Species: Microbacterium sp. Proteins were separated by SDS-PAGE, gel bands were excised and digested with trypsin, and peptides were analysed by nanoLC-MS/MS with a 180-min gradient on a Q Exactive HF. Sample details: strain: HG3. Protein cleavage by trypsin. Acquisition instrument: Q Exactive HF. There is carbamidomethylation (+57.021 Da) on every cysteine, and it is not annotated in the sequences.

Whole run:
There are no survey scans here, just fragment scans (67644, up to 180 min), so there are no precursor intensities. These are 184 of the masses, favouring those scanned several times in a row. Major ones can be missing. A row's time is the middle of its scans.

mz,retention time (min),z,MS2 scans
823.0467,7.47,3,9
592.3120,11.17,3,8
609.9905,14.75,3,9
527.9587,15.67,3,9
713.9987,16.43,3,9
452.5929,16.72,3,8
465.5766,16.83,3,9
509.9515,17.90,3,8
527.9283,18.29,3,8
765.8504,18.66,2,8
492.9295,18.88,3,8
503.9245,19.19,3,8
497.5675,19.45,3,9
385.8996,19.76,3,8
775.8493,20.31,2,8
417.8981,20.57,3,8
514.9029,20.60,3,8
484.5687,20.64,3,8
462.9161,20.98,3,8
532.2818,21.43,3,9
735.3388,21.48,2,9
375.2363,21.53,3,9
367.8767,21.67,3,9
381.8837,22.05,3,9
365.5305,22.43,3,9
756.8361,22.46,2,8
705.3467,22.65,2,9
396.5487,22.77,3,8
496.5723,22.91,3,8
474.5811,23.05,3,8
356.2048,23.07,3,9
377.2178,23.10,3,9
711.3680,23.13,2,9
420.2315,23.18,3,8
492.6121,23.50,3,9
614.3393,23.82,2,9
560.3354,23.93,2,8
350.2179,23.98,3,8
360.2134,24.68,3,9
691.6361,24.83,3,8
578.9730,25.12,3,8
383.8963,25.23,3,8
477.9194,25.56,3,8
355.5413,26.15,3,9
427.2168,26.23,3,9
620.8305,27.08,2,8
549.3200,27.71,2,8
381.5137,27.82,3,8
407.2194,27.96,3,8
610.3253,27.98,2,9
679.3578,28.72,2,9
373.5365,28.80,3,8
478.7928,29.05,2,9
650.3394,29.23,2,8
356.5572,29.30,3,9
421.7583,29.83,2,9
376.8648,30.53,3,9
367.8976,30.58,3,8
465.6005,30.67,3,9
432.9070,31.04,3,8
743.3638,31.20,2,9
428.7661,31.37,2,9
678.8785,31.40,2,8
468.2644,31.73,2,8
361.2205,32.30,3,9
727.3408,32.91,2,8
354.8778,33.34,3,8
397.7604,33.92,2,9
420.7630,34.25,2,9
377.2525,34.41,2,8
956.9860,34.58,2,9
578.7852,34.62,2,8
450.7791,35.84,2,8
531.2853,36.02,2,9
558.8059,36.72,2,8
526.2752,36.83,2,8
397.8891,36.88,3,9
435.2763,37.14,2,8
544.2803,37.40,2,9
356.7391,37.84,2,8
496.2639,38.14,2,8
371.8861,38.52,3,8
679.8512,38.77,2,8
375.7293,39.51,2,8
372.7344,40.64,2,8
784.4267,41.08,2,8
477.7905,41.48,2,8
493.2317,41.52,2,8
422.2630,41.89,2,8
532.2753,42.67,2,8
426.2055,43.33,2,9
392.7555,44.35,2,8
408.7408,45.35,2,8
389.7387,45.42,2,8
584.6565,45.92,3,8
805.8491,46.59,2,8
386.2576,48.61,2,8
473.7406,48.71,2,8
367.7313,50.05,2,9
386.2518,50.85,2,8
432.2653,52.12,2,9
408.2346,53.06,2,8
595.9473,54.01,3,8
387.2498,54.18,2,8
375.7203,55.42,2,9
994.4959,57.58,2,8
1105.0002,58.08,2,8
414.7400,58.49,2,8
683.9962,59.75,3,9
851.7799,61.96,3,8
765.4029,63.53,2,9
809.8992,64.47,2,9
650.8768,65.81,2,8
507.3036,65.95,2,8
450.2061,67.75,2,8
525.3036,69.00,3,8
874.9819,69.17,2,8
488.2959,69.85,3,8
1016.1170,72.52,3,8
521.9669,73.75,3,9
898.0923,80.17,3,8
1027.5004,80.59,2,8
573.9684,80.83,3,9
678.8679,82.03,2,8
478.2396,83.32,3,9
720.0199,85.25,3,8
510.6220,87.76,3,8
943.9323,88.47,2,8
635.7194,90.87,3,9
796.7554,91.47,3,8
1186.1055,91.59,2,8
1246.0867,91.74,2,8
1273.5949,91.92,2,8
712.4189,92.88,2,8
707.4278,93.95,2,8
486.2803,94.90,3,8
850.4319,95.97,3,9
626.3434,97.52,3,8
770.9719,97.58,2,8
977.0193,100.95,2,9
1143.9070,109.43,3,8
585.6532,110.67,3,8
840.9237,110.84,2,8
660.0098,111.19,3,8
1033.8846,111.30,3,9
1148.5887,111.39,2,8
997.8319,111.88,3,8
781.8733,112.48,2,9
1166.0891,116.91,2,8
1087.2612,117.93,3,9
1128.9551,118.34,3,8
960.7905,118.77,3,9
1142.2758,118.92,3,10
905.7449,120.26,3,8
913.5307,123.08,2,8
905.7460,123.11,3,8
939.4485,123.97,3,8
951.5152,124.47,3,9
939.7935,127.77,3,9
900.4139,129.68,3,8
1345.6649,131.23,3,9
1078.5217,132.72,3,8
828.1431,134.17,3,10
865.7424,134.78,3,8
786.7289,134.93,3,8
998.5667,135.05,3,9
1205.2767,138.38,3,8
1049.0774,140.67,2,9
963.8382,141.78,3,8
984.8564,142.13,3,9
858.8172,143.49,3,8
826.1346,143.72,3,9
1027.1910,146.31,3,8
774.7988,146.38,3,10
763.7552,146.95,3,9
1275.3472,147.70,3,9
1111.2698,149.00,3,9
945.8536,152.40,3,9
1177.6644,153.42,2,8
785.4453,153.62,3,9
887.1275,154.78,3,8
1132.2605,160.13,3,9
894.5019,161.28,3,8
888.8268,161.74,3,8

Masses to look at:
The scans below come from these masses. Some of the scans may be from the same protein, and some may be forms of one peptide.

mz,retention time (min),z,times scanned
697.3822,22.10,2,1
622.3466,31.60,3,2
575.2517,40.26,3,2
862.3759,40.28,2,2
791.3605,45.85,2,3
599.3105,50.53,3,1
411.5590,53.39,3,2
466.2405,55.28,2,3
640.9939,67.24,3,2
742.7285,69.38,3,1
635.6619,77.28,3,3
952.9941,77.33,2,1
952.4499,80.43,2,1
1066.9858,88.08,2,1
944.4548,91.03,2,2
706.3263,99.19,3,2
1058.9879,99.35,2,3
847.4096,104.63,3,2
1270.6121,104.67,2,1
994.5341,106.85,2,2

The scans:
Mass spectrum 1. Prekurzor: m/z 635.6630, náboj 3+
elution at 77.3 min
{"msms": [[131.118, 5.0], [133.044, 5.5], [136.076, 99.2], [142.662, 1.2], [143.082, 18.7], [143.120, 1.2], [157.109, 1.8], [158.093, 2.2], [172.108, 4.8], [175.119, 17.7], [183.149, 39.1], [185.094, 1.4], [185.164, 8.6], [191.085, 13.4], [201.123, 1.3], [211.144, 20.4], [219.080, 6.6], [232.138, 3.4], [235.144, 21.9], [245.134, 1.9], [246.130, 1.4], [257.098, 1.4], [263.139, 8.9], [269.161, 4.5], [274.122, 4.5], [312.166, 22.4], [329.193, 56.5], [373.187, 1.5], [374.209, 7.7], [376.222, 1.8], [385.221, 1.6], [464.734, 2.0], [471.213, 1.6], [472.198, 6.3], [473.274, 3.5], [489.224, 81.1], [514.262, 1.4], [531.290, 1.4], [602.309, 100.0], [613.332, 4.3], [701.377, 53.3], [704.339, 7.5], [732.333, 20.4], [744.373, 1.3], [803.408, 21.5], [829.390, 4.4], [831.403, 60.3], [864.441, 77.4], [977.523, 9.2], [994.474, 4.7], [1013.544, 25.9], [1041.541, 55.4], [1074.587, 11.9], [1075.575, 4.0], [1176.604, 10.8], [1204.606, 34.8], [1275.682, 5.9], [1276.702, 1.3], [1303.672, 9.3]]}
Peak identities:
  175.119 y1
  232.138 y2
  329.193 y3
  489.224 y4
  602.309 y5
  701.377 y6
  864.441 y7
  977.523 y8
  1074.587 y9
  219.080 b2
  732.333 b6
  831.403 b7
  464.734 b8++
  1041.541 b9
  1204.606 b10
  1303.672 b11
  157.109 y1-H2O
  158.093 y1-NH3
  312.166 y3-NH3
  471.213 y4-H2O
  472.198 y4-NH3
  191.085 a2
  704.339 a6
  803.408 a7
  1013.544 a9
  1176.604 a10
  1275.682 a11
  183.149 int(PI-CO)
  211.144 int(PI)
  235.144 int(YV-CO)
  245.134 int(ML)
  246.130 int(LC-CO)
  263.139 int(YV)
  274.122 int(LC)
  374.209 int(PIY)
  376.222 int(IYV)
  385.221 int(LDR)
  473.274 int(VPIY)
  514.262 int(LDRE)
  133.044 Imm-C(cam)
  136.076 Imm-Y
Top candidate: SMLDREVPIYVLCPGR
Match probability: 99%
From: Phenylalanine--tRNA ligase alpha subunit (pheS, A0A4Y4B6A5, Microbacterium maritypicum)

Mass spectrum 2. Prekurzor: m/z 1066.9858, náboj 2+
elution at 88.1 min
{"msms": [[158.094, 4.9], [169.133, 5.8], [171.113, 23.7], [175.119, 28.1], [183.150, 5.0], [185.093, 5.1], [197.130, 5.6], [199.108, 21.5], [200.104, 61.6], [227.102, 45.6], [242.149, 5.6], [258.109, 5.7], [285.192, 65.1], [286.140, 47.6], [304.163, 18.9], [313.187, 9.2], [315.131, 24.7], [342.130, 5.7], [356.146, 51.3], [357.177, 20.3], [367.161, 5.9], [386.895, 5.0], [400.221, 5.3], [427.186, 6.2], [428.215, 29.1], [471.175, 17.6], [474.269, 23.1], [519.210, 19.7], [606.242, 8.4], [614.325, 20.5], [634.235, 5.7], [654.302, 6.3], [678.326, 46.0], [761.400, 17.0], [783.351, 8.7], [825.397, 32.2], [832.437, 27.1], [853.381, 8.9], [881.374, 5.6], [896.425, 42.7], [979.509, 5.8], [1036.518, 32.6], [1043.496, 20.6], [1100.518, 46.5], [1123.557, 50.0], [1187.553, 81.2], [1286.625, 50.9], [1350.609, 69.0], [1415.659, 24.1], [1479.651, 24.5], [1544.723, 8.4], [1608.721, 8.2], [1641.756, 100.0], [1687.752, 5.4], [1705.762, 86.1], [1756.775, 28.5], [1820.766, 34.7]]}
Peak identities:
  175.119 y1
  304.163 y2
  474.269 y4
  678.326 y6
  825.397 y7
  896.425 y8
  1043.496 y9
  1100.518 y10
  1187.553 y11
  1350.609 y12
  1479.651 y13
  1608.721 y14
  1705.762 y15
  853.381 y15++
  1820.766 y16
  200.104 b3
  313.187 b4
  428.215 b5
  654.302 b7
  783.351 b8
  158.094 y1-NH3
  400.221 y3-NH3
  614.325 y6-CH4SO
  761.400 y7-CH4SO
  832.437 y8-CH4SO
  1036.518 y10-CH4SO
  1123.557 y11-CH4SO
  1286.625 y12-CH4SO
  1415.659 y13-CH4SO
  1641.756 y15-CH4SO
  1687.752 y15-H2O
  1756.775 y16-CH4SO
  285.192 a4
  171.113 int(GI)
  199.108 int(PE-CO)
  227.102 int(PE)
  242.149 int(AGI)
  286.140 int(GID)
  342.130 int(DPE)
  356.146 int(PEE)
  357.177 int(AGID)
  471.175 int(DPEE)
  519.210 int(PEEY)
  606.242 int(PEEYS)
Top candidate: AAGIDPEEYSGFAFGM[Oxidation]GIER
Match probability: 99%
From: a variant or close relative of Phenylalanine--tRNA ligase alpha subunit (pheS, A0A4Y4B6A5, Microbacterium maritypicum)

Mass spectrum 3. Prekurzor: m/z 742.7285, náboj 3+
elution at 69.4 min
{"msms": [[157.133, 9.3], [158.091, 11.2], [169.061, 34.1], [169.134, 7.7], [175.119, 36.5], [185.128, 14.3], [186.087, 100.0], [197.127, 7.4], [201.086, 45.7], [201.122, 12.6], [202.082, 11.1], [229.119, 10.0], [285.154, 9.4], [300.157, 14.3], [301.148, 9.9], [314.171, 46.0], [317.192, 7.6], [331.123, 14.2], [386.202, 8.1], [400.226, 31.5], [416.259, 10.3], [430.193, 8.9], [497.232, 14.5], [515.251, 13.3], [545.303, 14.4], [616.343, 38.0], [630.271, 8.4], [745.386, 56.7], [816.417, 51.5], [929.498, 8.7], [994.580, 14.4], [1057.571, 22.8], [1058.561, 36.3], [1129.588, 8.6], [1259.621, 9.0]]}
Peak identities:
  175.119 y1
  317.192 y3
  416.259 y4
  545.303 y5
  616.343 y6
  745.386 y7
  816.417 y8
  929.498 y9
  1058.561 y10
  1129.588 y11
  186.087 b2
  285.154 b3
  386.202 b4
  300.157 y6-NH3++
  169.061 b2-NH3
  497.232 b5-NH3
  158.091 a2
  157.133 int(AL-CO)
  185.128 int(AL)
  201.086 int(EA)
  201.122 int(VT)
  229.119 int(EV)
  301.148 int(TQA)
  314.171 int(AEL)
Top candidate: GQVTQALAAKEAELAEAEVAAR
Match probability: 99%
From: Phenylalanine--tRNA ligase alpha subunit (pheS, A0A4Y4B6A5, Microbacterium maritypicum)

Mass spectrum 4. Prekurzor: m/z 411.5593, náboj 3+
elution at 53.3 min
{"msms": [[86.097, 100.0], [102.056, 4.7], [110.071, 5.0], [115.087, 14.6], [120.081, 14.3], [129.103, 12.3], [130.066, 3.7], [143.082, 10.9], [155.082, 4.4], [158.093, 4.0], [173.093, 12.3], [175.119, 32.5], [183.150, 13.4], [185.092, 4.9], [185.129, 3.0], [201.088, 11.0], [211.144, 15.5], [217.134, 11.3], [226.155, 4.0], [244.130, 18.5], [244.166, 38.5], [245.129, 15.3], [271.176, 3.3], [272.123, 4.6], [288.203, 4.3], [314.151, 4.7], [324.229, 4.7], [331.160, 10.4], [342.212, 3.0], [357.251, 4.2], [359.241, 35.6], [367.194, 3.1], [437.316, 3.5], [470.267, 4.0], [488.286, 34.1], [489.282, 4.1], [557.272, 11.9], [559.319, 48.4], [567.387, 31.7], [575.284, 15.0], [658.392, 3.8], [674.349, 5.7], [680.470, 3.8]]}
Peak identities:
  175.119 y1
  288.203 y2
  359.241 y3
  488.286 y4
  559.319 y5
  658.392 y6
  244.130 b2
  575.284 b5
  674.349 b6
  158.093 y1-NH3
  271.176 y2-NH3
  342.212 y3-NH3
  557.272 b5-H2O
  173.093 int(AE-CO)
  185.129 int(AL)
  201.088 int(AE)
  217.134 int(PF-CO)
  245.129 int(PF)
  272.123 int(AEA)
  86.097 Imm-L/I
  102.056 Imm-E
  120.081 Imm-F
Top candidate: KDPFSVAEALR
Match probability: 99%
From: non-specific serine/threonine protein kinase (MLI01_16210, A0A4Y4B522, Microbacterium maritypicum)

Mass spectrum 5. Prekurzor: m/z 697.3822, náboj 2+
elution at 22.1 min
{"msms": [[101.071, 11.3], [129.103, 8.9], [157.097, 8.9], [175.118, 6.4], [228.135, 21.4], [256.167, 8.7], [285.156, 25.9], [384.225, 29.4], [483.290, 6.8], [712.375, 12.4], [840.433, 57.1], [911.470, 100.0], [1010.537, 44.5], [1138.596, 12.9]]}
Peak identities:
  175.118 y1
  712.375 y6
  840.433 y8
  911.470 y9
  1010.537 y10
  1138.596 y11
  157.097 b2
  256.167 b3
  384.225 b4
  483.290 b5
  129.103 a2
  228.135 int(VQ)
  285.156 int(GVQ)
  101.071 Imm-Q
Top candidate: VGVQVAGAVETAHR
Match probability: 99%
From: non-specific serine/threonine protein kinase (MLI01_16210, A0A4Y4B522, Microbacterium maritypicum)

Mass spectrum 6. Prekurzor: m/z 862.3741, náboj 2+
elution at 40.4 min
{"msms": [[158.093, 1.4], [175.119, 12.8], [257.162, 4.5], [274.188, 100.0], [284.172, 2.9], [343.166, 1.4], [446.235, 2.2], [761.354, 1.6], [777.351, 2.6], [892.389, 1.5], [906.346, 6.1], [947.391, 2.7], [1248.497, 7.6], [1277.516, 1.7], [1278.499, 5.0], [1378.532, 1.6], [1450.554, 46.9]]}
Peak identities:
  175.119 y1
  274.188 y2
  446.235 y4
  777.351 y7
  892.389 y8
  761.354 y13++
  947.391 b8
  1278.499 b11
  1450.554 b13
  158.093 y1-NH3
  257.162 y2-NH3
  1277.516 y11-NH3
Top candidate: SDVQDMRDMAEGDVR
Match probability: 90%
From: Phenylalanine--tRNA ligase alpha subunit (pheS, A0A4Y4B6A5, Microbacterium maritypicum)

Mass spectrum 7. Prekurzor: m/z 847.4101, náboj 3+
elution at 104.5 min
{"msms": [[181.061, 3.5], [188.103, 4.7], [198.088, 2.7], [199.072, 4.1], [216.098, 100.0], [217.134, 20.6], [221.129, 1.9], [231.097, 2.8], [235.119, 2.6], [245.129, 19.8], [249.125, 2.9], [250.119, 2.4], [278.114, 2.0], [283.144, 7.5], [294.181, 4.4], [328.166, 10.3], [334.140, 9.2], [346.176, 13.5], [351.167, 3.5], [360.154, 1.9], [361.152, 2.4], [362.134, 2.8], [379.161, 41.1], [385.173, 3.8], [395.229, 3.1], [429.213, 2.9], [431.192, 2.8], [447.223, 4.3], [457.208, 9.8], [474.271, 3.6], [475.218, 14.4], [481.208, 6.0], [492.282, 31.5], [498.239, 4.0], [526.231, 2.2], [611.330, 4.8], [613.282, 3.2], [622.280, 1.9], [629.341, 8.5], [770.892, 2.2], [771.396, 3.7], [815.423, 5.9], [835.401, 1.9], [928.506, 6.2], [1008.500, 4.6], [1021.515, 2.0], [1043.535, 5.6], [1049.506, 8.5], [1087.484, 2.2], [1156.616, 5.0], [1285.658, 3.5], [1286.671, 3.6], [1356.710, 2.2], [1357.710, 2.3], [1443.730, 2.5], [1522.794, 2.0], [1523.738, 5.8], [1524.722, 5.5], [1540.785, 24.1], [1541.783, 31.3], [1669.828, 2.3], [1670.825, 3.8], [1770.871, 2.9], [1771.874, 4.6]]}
Peak identities:
  294.181 y2
  395.229 y3
  492.282 y4
  629.341 y5
  815.423 y6
  928.506 y7
  1043.535 y8
  1156.616 y9
  1285.658 y10
  1443.730 y12
  1540.785 y13
  770.892 y13++
  1669.828 y14
  1770.871 y15
  216.098 b2
  379.161 b3
  526.231 b4
  474.271 y4-H2O
  611.330 y5-H2O
  198.088 b2-H2O
  199.072 b2-NH3
  361.152 b3-H2O
  362.134 b3-NH3
  188.103 a2
  351.167 a3
  498.239 a4
  217.134 int(FP-CO)
  221.129 int(FT-CO)
  231.097 int(TE)
  235.119 int(HP)
  245.129 int(FP)
  249.125 int(FT)
  250.119 int(NY-CO)
  278.114 int(NY)
  328.166 int(PFT-H2O)
  346.176 int(PFT)
  385.173 int(EPSA)
  475.218 int(PFTE)
  613.282 int(PSAELD)
  771.396 y13++ M+1
  1286.671 y10 M+1
  1541.783 y13 M+1
  1670.825 y14 M+1
  1771.874 y15 M+1
Top candidate: TNYFPFTEPSAELDLWHPTFK
Match probability: 99%
From: Phenylalanine--tRNA ligase alpha subunit (pheS, A0A4Y4B6A5, Microbacterium maritypicum)

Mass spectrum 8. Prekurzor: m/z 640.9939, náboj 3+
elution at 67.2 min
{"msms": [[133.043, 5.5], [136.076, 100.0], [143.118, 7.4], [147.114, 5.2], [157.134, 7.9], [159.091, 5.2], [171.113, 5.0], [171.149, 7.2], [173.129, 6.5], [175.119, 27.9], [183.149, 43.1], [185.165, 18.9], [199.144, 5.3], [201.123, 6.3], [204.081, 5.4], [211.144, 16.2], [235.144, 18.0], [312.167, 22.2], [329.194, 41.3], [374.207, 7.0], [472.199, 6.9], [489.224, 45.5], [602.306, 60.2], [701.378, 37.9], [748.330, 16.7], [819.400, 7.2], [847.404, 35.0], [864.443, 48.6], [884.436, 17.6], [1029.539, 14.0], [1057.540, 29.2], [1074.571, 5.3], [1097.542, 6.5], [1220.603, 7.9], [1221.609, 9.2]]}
Against scan 1, this peptide measures about 15.99 Da heavier. Recurring here: scan 1's y1, y3, y4, y5, y6, y7 and y9. Shifted by that mass: that scan's b6 to 748.330, b7 to 847.404, b9 to 1057.540, b10 to 1220.603.
Peak identities:
  175.119 y1
  329.194 y3
  489.224 y4
  602.306 y5
  701.378 y6
  864.443 y7
  1074.571 y9
  748.330 b6
  847.404 b7
  1057.540 b9
  1220.603 b10
  312.167 y3-NH3
  472.199 y4-NH3
  819.400 a7
  1029.539 a9
  183.149 int(PI-CO)
  211.144 int(PI)
  374.207 int(PIY)
  133.043 Imm-C(cam)
  136.076 Imm-Y
  1221.609 b10 M+1
Top candidate: SM[Oxidation]LDREVPIYVLCPGR
Match probability: 98%
From: Phenylalanine--tRNA ligase alpha subunit (pheS, A0A4Y4B6A5, Microbacterium maritypicum)

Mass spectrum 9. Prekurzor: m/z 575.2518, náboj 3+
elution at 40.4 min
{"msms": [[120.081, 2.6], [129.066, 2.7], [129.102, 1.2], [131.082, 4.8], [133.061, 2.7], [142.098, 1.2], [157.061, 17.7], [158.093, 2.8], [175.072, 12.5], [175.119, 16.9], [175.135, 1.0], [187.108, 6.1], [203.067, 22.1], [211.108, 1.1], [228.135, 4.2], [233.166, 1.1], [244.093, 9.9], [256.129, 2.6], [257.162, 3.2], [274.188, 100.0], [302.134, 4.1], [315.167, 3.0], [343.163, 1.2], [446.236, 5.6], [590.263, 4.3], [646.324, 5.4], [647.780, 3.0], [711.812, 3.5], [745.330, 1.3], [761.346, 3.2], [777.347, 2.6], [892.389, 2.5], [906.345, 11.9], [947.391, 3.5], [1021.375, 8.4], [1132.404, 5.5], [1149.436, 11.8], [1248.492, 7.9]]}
The same neutral mass as scan 6, in a different charge state and at about the same time. Shared peaks include scan 6's b8, y1, y2, y4, y7, y8 and y13++.
Peak identities:
  175.119 y1
  274.188 y2
  446.236 y4
  646.324 y6
  777.347 y7
  892.389 y8
  590.263 y10++
  647.780 y11++
  711.812 y12++
  761.346 y13++
  203.067 b2
  302.134 b3
  947.391 b8
  158.093 y1-NH3
  257.162 y2-NH3
  175.072 a2
  228.135 int(VQ)
  244.093 int(QD)
  343.163 int(DVQ)
Top candidate: SDVQDMRDMAEGDVR
Match probability: 99%
From: Phenylalanine--tRNA ligase alpha subunit (pheS, A0A4Y4B6A5, Microbacterium maritypicum)

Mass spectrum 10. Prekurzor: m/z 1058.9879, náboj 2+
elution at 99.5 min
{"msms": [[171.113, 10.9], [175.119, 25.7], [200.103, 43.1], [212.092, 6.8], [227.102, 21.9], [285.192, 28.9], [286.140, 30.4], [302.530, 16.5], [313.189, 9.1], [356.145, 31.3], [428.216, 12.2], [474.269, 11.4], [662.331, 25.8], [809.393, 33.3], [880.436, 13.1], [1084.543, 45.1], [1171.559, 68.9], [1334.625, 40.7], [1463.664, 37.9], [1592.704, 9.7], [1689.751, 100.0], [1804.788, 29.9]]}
Compared with scan 2, the neutral mass is about 16.00 Da lighter. The peaks in common include scan 2's b3, b4, b5, y1 and y4. Moved by the same mass: that scan's y6 to 662.331, y7 to 809.393, y8 to 880.436, y11 to 1171.559, y12 to 1334.625.
Peak identities:
  175.119 y1
  474.269 y4
  662.331 y6
  809.393 y7
  880.436 y8
  1171.559 y11
  1334.625 y12
  1463.664 y13
  1592.704 y14
  1689.751 y15
  1804.788 y16
  200.103 b3
  313.189 b4
  428.216 b5
  285.192 a4
  171.113 int(GI)
  227.102 int(PE)
  286.140 int(GID)
  356.145 int(PEE)
Top candidate: AAGIDPEEYSGFAFGMGIER
Match probability: 99%
From: a variant or close relative of Phenylalanine--tRNA ligase alpha subunit (pheS, A0A4Y4B6A5, Microbacterium maritypicum)

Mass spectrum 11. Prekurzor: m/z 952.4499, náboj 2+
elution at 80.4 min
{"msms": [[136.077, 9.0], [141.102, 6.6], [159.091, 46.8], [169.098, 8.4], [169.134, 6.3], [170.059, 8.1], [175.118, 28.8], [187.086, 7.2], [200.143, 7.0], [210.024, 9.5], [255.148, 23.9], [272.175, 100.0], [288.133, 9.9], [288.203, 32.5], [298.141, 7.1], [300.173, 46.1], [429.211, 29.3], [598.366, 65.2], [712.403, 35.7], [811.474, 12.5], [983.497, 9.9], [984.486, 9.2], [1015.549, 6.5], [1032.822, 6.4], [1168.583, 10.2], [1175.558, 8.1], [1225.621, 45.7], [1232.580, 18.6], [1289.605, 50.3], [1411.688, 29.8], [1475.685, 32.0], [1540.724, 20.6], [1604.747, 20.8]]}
Peak identities:
  175.118 y1
  288.203 y2
  598.366 y5
  712.403 y6
  811.474 y7
  1015.549 y9
  1175.558 y10
  1232.580 y11
  1289.605 y12
  1475.685 y13
  1604.747 y14
  300.173 b2
  429.211 b3
  1168.583 y11-CH4SO
  1411.688 y13-CH4SO
  1540.724 y14-CH4SO
  272.175 a2
  159.091 Imm-W
Top candidate: WIEWGGCGM[Oxidation]VNPNVLR
Match probability: 99%
From: Phenylalanine--tRNA ligase alpha subunit (pheS, A0A4Y4B6A5, Microbacterium maritypicum)

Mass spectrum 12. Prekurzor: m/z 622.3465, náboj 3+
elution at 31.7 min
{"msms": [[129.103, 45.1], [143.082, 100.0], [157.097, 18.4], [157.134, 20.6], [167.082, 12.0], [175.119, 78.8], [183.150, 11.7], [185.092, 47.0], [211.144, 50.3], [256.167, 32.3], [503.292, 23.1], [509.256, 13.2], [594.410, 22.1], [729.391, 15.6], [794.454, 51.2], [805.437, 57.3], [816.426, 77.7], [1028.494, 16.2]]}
Peak identities:
  175.119 y1
  503.292 y4
  729.391 y6
  816.426 y7
  1028.494 y9
  805.437 y14++
  143.082 b2
  256.167 b3
  157.097 int(PS-CO)
  167.082 int(PS-H2O)
  183.150 int(LP-CO)
  185.092 int(PS)
  211.144 int(LP)
Top candidate: AALPSLKRPDSPESLQR
Match probability: 90%
From: non-specific serine/threonine protein kinase (MLI01_16210, A0A4Y4B522, Microbacterium maritypicum)

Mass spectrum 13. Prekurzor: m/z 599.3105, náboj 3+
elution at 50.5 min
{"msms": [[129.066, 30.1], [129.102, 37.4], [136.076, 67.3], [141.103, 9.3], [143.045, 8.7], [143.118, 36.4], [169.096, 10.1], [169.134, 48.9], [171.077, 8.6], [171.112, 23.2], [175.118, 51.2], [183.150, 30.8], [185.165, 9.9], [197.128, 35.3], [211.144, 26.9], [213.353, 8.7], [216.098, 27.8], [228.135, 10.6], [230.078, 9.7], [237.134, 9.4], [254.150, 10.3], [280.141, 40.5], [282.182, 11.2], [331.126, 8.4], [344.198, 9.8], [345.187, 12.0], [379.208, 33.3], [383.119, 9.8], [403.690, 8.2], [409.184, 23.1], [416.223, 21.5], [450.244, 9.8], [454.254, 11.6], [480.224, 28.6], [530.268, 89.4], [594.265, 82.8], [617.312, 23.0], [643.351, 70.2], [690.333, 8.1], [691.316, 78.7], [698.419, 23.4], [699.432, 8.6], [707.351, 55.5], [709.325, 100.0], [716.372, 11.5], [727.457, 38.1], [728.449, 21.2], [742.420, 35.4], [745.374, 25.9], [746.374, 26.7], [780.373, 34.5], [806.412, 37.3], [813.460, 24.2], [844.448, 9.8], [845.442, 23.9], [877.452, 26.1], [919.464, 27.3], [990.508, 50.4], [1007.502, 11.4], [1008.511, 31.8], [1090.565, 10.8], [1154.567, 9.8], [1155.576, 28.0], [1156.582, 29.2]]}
Peak identities:
  175.118 y1
  409.184 y3
  480.224 y4
  594.265 y5
  707.351 y6
  806.412 y7
  877.452 y8
  280.141 b3
  379.208 b4
  450.244 b5
  709.325 b8
  403.690 b9++
  919.464 b10
  990.508 b11
  345.187 y3-CH4SO
  416.223 y4-CH4SO
  530.268 y5-CH4SO
  643.351 y6-CH4SO
  690.333 y6-NH3
  742.420 y7-CH4SO
  813.460 y8-CH4SO
  691.316 b8-H2O
  282.182 int(PLA)
Top candidate: AAHVADGSPLAVLNASM[Oxidation]R
Match probability: 99%
From: Phenylalanine--tRNA ligase alpha subunit (pheS, A0A4Y4B6A5, Microbacterium maritypicum)
Likely interfering peptide: TNDNPVFYVQYAHAR, 3+, precursor 598.96. Ions: b2 216.098, b3 331.126, y4 454.254, y5 617.312, y6 745.374, y8 1007.502, y9 1154.567

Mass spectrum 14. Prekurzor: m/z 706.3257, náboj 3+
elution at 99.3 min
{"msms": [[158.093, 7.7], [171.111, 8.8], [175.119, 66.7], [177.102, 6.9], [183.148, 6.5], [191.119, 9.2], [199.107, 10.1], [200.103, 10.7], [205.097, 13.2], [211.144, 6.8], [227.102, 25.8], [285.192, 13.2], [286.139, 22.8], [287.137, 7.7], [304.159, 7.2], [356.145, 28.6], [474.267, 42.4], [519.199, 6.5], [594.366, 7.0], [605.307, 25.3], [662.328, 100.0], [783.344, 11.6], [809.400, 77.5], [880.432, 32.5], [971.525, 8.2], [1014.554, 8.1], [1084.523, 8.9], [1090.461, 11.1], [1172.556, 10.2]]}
Same neutral mass as scan 10, at another charge and at about the same time. Shared peaks include scan 10's b3, y1, y4, y6, y7 and y8.
Peak identities:
  175.119 y1
  304.159 y2
  474.267 y4
  605.307 y5
  662.328 y6
  809.400 y7
  880.432 y8
  1084.523 y10
  200.103 b3
  783.344 b8
  1090.461 b11
  158.093 y1-NH3
  287.137 y2-NH3
  171.111 int(GI)
  177.102 int(GF-CO)
  199.107 int(PE-CO)
  205.097 int(GF)
  227.102 int(PE)
  286.139 int(GID)
  356.145 int(PEE)
Top candidate: AAGIDPEEYSGFAFGMGIER
Match probability: 99%
From: a variant or close relative of Phenylalanine--tRNA ligase alpha subunit (pheS, A0A4Y4B6A5, Microbacterium maritypicum)

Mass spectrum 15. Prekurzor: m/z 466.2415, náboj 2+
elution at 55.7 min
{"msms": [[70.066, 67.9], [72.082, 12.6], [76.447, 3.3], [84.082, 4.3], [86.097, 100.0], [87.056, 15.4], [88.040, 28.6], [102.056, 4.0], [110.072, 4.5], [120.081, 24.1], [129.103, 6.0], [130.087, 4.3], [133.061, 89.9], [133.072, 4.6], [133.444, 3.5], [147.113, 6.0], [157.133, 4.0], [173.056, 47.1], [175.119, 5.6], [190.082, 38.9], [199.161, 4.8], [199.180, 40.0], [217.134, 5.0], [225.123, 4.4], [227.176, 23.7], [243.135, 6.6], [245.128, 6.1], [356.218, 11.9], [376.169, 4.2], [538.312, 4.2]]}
Peak identities:
  133.061 y1
  190.082 y2
  227.176 b2
  356.218 b3
  173.056 y2-NH3
  199.180 a2
  225.123 int(IE-H2O)
  243.135 int(IE)
  86.097 Imm-L/I
  87.056 Imm-N
  88.040 Imm-D
  102.056 Imm-E
Top candidate: LIELDSAGN
Match probability: 98%

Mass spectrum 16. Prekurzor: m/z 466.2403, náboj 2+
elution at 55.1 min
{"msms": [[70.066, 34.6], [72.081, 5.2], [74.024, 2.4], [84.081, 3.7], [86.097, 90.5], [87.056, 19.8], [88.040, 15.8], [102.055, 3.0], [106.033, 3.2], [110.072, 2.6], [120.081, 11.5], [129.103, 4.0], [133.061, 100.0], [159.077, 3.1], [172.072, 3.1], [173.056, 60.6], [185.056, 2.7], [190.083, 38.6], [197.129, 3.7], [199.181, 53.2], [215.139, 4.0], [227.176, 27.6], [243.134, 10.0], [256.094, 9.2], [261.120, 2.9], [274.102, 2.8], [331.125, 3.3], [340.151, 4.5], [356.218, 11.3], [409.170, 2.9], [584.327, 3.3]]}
The same precursor as scan 15. Recurring here: that scan's b2, b3, y1 and y2.
Peak identities:
  133.061 y1
  190.083 y2
  261.120 y3
  227.176 b2
  356.218 b3
  584.327 b5
  172.072 y2-H2O
  173.056 y2-NH3
  331.125 y4-NH3
  199.181 a2
  159.077 int(SA)
  215.139 int(IE-CO)
  243.134 int(IE)
  256.094 int(DSA-H2O)
  274.102 int(DSA)
  86.097 Imm-L/I
  87.056 Imm-N
  88.040 Imm-D
  102.055 Imm-E
Top candidate: LIELDSAGN
Match probability: 99%

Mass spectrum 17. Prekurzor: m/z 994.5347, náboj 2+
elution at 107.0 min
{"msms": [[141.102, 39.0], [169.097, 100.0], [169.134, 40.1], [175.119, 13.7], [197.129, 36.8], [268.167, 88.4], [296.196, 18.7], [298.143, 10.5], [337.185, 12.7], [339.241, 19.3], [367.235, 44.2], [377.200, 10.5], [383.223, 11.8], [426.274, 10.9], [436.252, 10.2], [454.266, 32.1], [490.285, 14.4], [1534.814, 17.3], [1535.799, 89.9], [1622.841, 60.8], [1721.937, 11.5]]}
Peak identities:
  377.200 y3
  490.285 y4
  1534.814 y14
  169.097 b2
  268.167 b3
  367.235 b4
  454.266 b5
  436.252 b5-H2O
  141.102 a2
  339.241 a4
  426.274 a5
  169.134 int(PV-CO)
  197.129 int(PV)
  296.196 int(PVV)
  298.143 int(PAE)
Top candidate: APVVSPAEFTDAITVITEK
Match probability: 90%
From: Peptidase (MLI01_13510, A0A4Y4B4A2, Microbacterium maritypicum)

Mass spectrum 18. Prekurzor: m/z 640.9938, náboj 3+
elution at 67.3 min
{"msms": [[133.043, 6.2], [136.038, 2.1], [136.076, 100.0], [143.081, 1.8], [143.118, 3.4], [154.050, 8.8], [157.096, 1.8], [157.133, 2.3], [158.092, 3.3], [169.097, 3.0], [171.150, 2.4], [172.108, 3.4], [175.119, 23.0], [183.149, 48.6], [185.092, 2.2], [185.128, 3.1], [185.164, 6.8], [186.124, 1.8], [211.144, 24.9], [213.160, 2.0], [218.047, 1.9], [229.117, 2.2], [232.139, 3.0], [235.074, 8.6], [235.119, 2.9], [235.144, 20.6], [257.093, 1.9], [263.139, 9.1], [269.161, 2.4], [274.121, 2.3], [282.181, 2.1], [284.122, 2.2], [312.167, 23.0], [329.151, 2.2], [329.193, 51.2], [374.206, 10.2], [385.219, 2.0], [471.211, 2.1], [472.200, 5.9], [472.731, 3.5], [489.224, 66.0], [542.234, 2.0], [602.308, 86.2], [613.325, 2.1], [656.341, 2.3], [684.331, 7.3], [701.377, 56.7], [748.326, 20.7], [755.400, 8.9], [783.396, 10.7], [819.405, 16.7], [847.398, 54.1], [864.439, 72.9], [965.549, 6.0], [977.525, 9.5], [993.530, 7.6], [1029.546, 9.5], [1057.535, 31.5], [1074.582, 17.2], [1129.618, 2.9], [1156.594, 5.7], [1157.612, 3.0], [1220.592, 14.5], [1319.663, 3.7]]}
The same precursor as scan 8 and at about the same time. Recurring here: scan 8's b10, y1, y3, y4, y5, y6, y7 and y9.
Peak identities:
  175.119 y1
  232.139 y2
  329.193 y3
  489.224 y4
  602.308 y5
  701.377 y6
  864.439 y7
  977.525 y8
  1074.582 y9
  235.074 b2
  748.326 b6
  847.398 b7
  472.731 b8++
  1057.535 b9
  1220.592 b10
  1319.663 b11
  158.092 y1-NH3
  312.167 y3-NH3
  471.211 y4-H2O
  472.200 y4-NH3
  684.331 b6-CH4SO
  783.396 b7-CH4SO
  993.530 b9-CH4SO
  1156.594 b10-CH4SO
  819.405 a7
  1029.546 a9
  183.149 int(PI-CO)
  185.164 int(VL-CO)
  211.144 int(PI)
  213.160 int(VL)
  229.117 int(LD)
  235.144 int(YV-CO)
  263.139 int(YV)
  274.121 int(LC)
  374.206 int(PIY)
  385.219 int(LDR)
  133.043 Imm-C(cam)
  136.076 Imm-Y
Top candidate: SM[Oxidation]LDREVPIYVLCPGR
Match probability: 99%
From: Phenylalanine--tRNA ligase alpha subunit (pheS, A0A4Y4B6A5, Microbacterium maritypicum)

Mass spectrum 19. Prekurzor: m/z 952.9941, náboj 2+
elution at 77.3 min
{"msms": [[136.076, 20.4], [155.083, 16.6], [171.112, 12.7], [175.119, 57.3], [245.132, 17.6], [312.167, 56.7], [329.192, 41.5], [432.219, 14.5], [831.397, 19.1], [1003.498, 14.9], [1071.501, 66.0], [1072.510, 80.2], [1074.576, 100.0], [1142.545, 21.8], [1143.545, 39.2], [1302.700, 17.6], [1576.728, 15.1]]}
The same neutral mass as scan 1, at another charge and at about the same time. Shared peaks include that scan's b7, y1, y3 and y9.
Peak identities:
  175.119 y1
  329.192 y3
  1074.576 y9
  1302.700 y11
  831.397 b7
  312.167 y3-NH3
  155.083 int(PG)
  245.132 int(ML)
  136.076 Imm-Y
Top candidate: SMLDREVPIYVLCPGR
Match probability: 90%
From: Phenylalanine--tRNA ligase alpha subunit (pheS, A0A4Y4B6A5, Microbacterium maritypicum)

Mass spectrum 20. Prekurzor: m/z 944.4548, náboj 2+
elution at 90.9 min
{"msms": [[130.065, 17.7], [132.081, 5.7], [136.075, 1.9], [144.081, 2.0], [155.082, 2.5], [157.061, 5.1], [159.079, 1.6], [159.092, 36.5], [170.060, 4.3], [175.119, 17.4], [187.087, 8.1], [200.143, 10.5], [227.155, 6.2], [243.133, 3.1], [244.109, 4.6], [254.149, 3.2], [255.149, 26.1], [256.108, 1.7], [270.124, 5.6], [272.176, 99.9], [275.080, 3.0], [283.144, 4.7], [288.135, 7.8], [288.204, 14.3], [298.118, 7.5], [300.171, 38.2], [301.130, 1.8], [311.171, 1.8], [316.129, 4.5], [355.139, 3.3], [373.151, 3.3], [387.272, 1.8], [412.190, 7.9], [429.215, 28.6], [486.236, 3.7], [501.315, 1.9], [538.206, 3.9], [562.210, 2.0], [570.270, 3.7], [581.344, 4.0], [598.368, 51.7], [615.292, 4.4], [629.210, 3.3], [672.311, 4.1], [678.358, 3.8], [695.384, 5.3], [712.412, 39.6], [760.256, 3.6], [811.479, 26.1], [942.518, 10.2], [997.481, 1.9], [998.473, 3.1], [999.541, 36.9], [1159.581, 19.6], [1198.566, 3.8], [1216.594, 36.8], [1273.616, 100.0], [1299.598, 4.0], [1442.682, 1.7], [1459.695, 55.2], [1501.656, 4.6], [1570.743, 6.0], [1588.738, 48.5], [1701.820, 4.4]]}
Against scan 11, this peptide measures about 15.99 Da lighter. The peaks in common include scan 11's b2, b3, y1, y2, y5, y6 and y7. Shifted by that mass: scan 11's y9 to 999.541, y10 to 1159.581, y11 to 1216.594, y12 to 1273.616, y13 to 1459.695.
Peak identities:
  175.119 y1
  288.204 y2
  387.272 y3
  501.315 y4
  598.368 y5
  712.412 y6
  811.479 y7
  942.518 y8
  999.541 y9
  1159.581 y10
  1216.594 y11
  1273.616 y12
  1459.695 y13
  1588.738 y14
  1701.820 y15
  300.171 b2
  429.215 b3
  615.292 b4
  672.311 b5
  581.344 y5-NH3
  695.384 y6-NH3
  272.176 a2
  243.133 int(IE)
  244.109 int(WG)
  275.080 int(GGC)
  288.135 int(EW-CO)
  298.118 int(EW-H2O)
  301.130 int(WGG)
  311.171 int(VNP)
  316.129 int(EW)
  355.139 int(EWG-H2O)
  373.151 int(EWG)
  486.236 int(IEWG)
  159.092 Imm-W
Top candidate: WIEWGGCGMVNPNVLR
Match probability: 99%
From: Phenylalanine--tRNA ligase alpha subunit (pheS, A0A4Y4B6A5, Microbacterium maritypicum)

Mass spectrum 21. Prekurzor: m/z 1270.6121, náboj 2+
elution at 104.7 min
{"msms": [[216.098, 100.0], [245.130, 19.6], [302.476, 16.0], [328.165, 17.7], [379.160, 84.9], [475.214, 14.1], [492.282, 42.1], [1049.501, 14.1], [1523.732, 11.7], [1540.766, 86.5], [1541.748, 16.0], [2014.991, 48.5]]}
Same neutral mass as scan 7, at another charge and at about the same time. Shared peaks include that scan's b2, b3, y4 and y13.
Peak identities:
  492.282 y4
  1540.766 y13
  2014.991 y17
  216.098 b2
  379.160 b3
  245.130 int(FP)
Top candidate: TNYFPFTEPSAELDLWHPTFK
Match probability: 90%
From: Phenylalanine--tRNA ligase alpha subunit (pheS, A0A4Y4B6A5, Microbacterium maritypicum)

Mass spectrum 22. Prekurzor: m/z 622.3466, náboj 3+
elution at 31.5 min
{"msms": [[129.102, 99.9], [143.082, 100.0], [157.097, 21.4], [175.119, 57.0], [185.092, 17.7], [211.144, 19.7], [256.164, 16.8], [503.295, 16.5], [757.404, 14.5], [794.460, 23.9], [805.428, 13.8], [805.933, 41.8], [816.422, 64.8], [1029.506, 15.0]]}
Same precursor as scan 12 and at about the same time. The peaks in common include that scan's b2, b3, y1, y4 and y7.
Peak identities:
  175.119 y1
  503.295 y4
  816.422 y7
  143.082 b2
  256.164 b3
  157.097 int(PS-CO)
  185.092 int(PS)
  211.144 int(LP)
Top candidate: AALPSLKRPDSPESLQR
Match probability: 90%
From: non-specific serine/threonine protein kinase (MLI01_16210, A0A4Y4B522, Microbacterium maritypicum)

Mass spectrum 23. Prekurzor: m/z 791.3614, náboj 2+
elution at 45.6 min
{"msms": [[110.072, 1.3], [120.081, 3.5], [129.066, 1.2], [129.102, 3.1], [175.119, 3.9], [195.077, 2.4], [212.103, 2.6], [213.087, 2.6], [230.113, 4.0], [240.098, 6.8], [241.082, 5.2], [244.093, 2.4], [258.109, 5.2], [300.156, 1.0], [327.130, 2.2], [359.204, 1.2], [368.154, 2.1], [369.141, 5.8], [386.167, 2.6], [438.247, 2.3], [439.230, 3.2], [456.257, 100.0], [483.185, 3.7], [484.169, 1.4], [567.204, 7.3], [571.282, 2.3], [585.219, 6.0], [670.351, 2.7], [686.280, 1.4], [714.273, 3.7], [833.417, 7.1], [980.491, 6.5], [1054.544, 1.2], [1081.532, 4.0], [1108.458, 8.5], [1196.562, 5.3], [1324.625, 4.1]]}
Peak identities:
  175.119 y1
  359.204 y3
  456.257 y4
  571.282 y5
  670.351 y6
  833.417 y7
  980.491 y8
  1081.532 y9
  1196.562 y10
  1324.625 y11
  258.109 b2
  386.167 b3
  438.247 y4-H2O
  439.230 y4-NH3
  240.098 b2-H2O
  241.082 b2-NH3
  368.154 b3-H2O
  369.141 b3-NH3
  483.185 b4-H2O
  484.169 b4-NH3
  585.219 b5-NH3
  1108.458 b9-H2O
  230.113 a2
  213.087 int(DP)
  244.093 int(QD)
  120.081 Imm-F
Top candidate: QEQDTFYVDPPSR
Match probability: 99%
From: Phenylalanine--tRNA ligase alpha subunit (pheS, A0A4Y4B6A5, Microbacterium maritypicum)

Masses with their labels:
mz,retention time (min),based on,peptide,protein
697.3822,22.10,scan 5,VGVQVAGAVETAHR,non-specific serine/threonine protein kinase (A0A4Y4B522)
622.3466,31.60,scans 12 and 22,AALPSLKRPDSPESLQR,non-specific serine/threonine protein kinase (A0A4Y4B522)
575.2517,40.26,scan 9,SDVQDMRDMAEGDVR,pheS
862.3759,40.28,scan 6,SDVQDMRDMAEGDVR,pheS
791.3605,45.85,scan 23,QEQDTFYVDPPSR,pheS
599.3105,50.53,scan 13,AAHVADGSPLAVLNASM[Oxidation]R,pheS
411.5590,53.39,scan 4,KDPFSVAEALR,non-specific serine/threonine protein kinase (A0A4Y4B522)
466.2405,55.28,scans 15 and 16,LIELDSAGN,-
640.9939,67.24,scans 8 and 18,SM[Oxidation]LDREVPIYVLCPGR,pheS
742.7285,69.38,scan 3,GQVTQALAAKEAELAEAEVAAR,pheS
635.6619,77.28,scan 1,SMLDREVPIYVLCPGR,pheS
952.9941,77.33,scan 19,SMLDREVPIYVLCPGR,pheS
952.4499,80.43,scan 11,WIEWGGCGM[Oxidation]VNPNVLR,pheS
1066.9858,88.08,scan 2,AAGIDPEEYSGFAFGM[Oxidation]GIER,a variant or close relative of pheS
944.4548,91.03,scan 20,WIEWGGCGMVNPNVLR,pheS
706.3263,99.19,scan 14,AAGIDPEEYSGFAFGMGIER,a variant or close relative of pheS
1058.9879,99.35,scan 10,AAGIDPEEYSGFAFGMGIER,a variant or close relative of pheS
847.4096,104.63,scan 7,TNYFPFTEPSAELDLWHPTFK,pheS
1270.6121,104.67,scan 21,TNYFPFTEPSAELDLWHPTFK,pheS
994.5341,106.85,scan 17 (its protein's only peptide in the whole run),APVVSPAEFTDAITVITEK,Peptidase (A0A4Y4B4A2) (rests on one peptide)

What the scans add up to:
- Scans 1, 2, 3, 6, 7, 8, 9, 10, 11, 13, 14, 18, 19, 20, 21 and 23: 8 peptides of Phenylalanine--tRNA ligase alpha subunit (pheS, A0A4Y4B6A5, Microbacterium maritypicum) or of its close relatives.
- Scans 4, 5, 12 and 22: 3 peptides of non-specific serine/threonine protein kinase (MLI01_16210, A0A4Y4B522, Microbacterium maritypicum). These scans cover residues 106-130 and 229-245 of its 542 residues.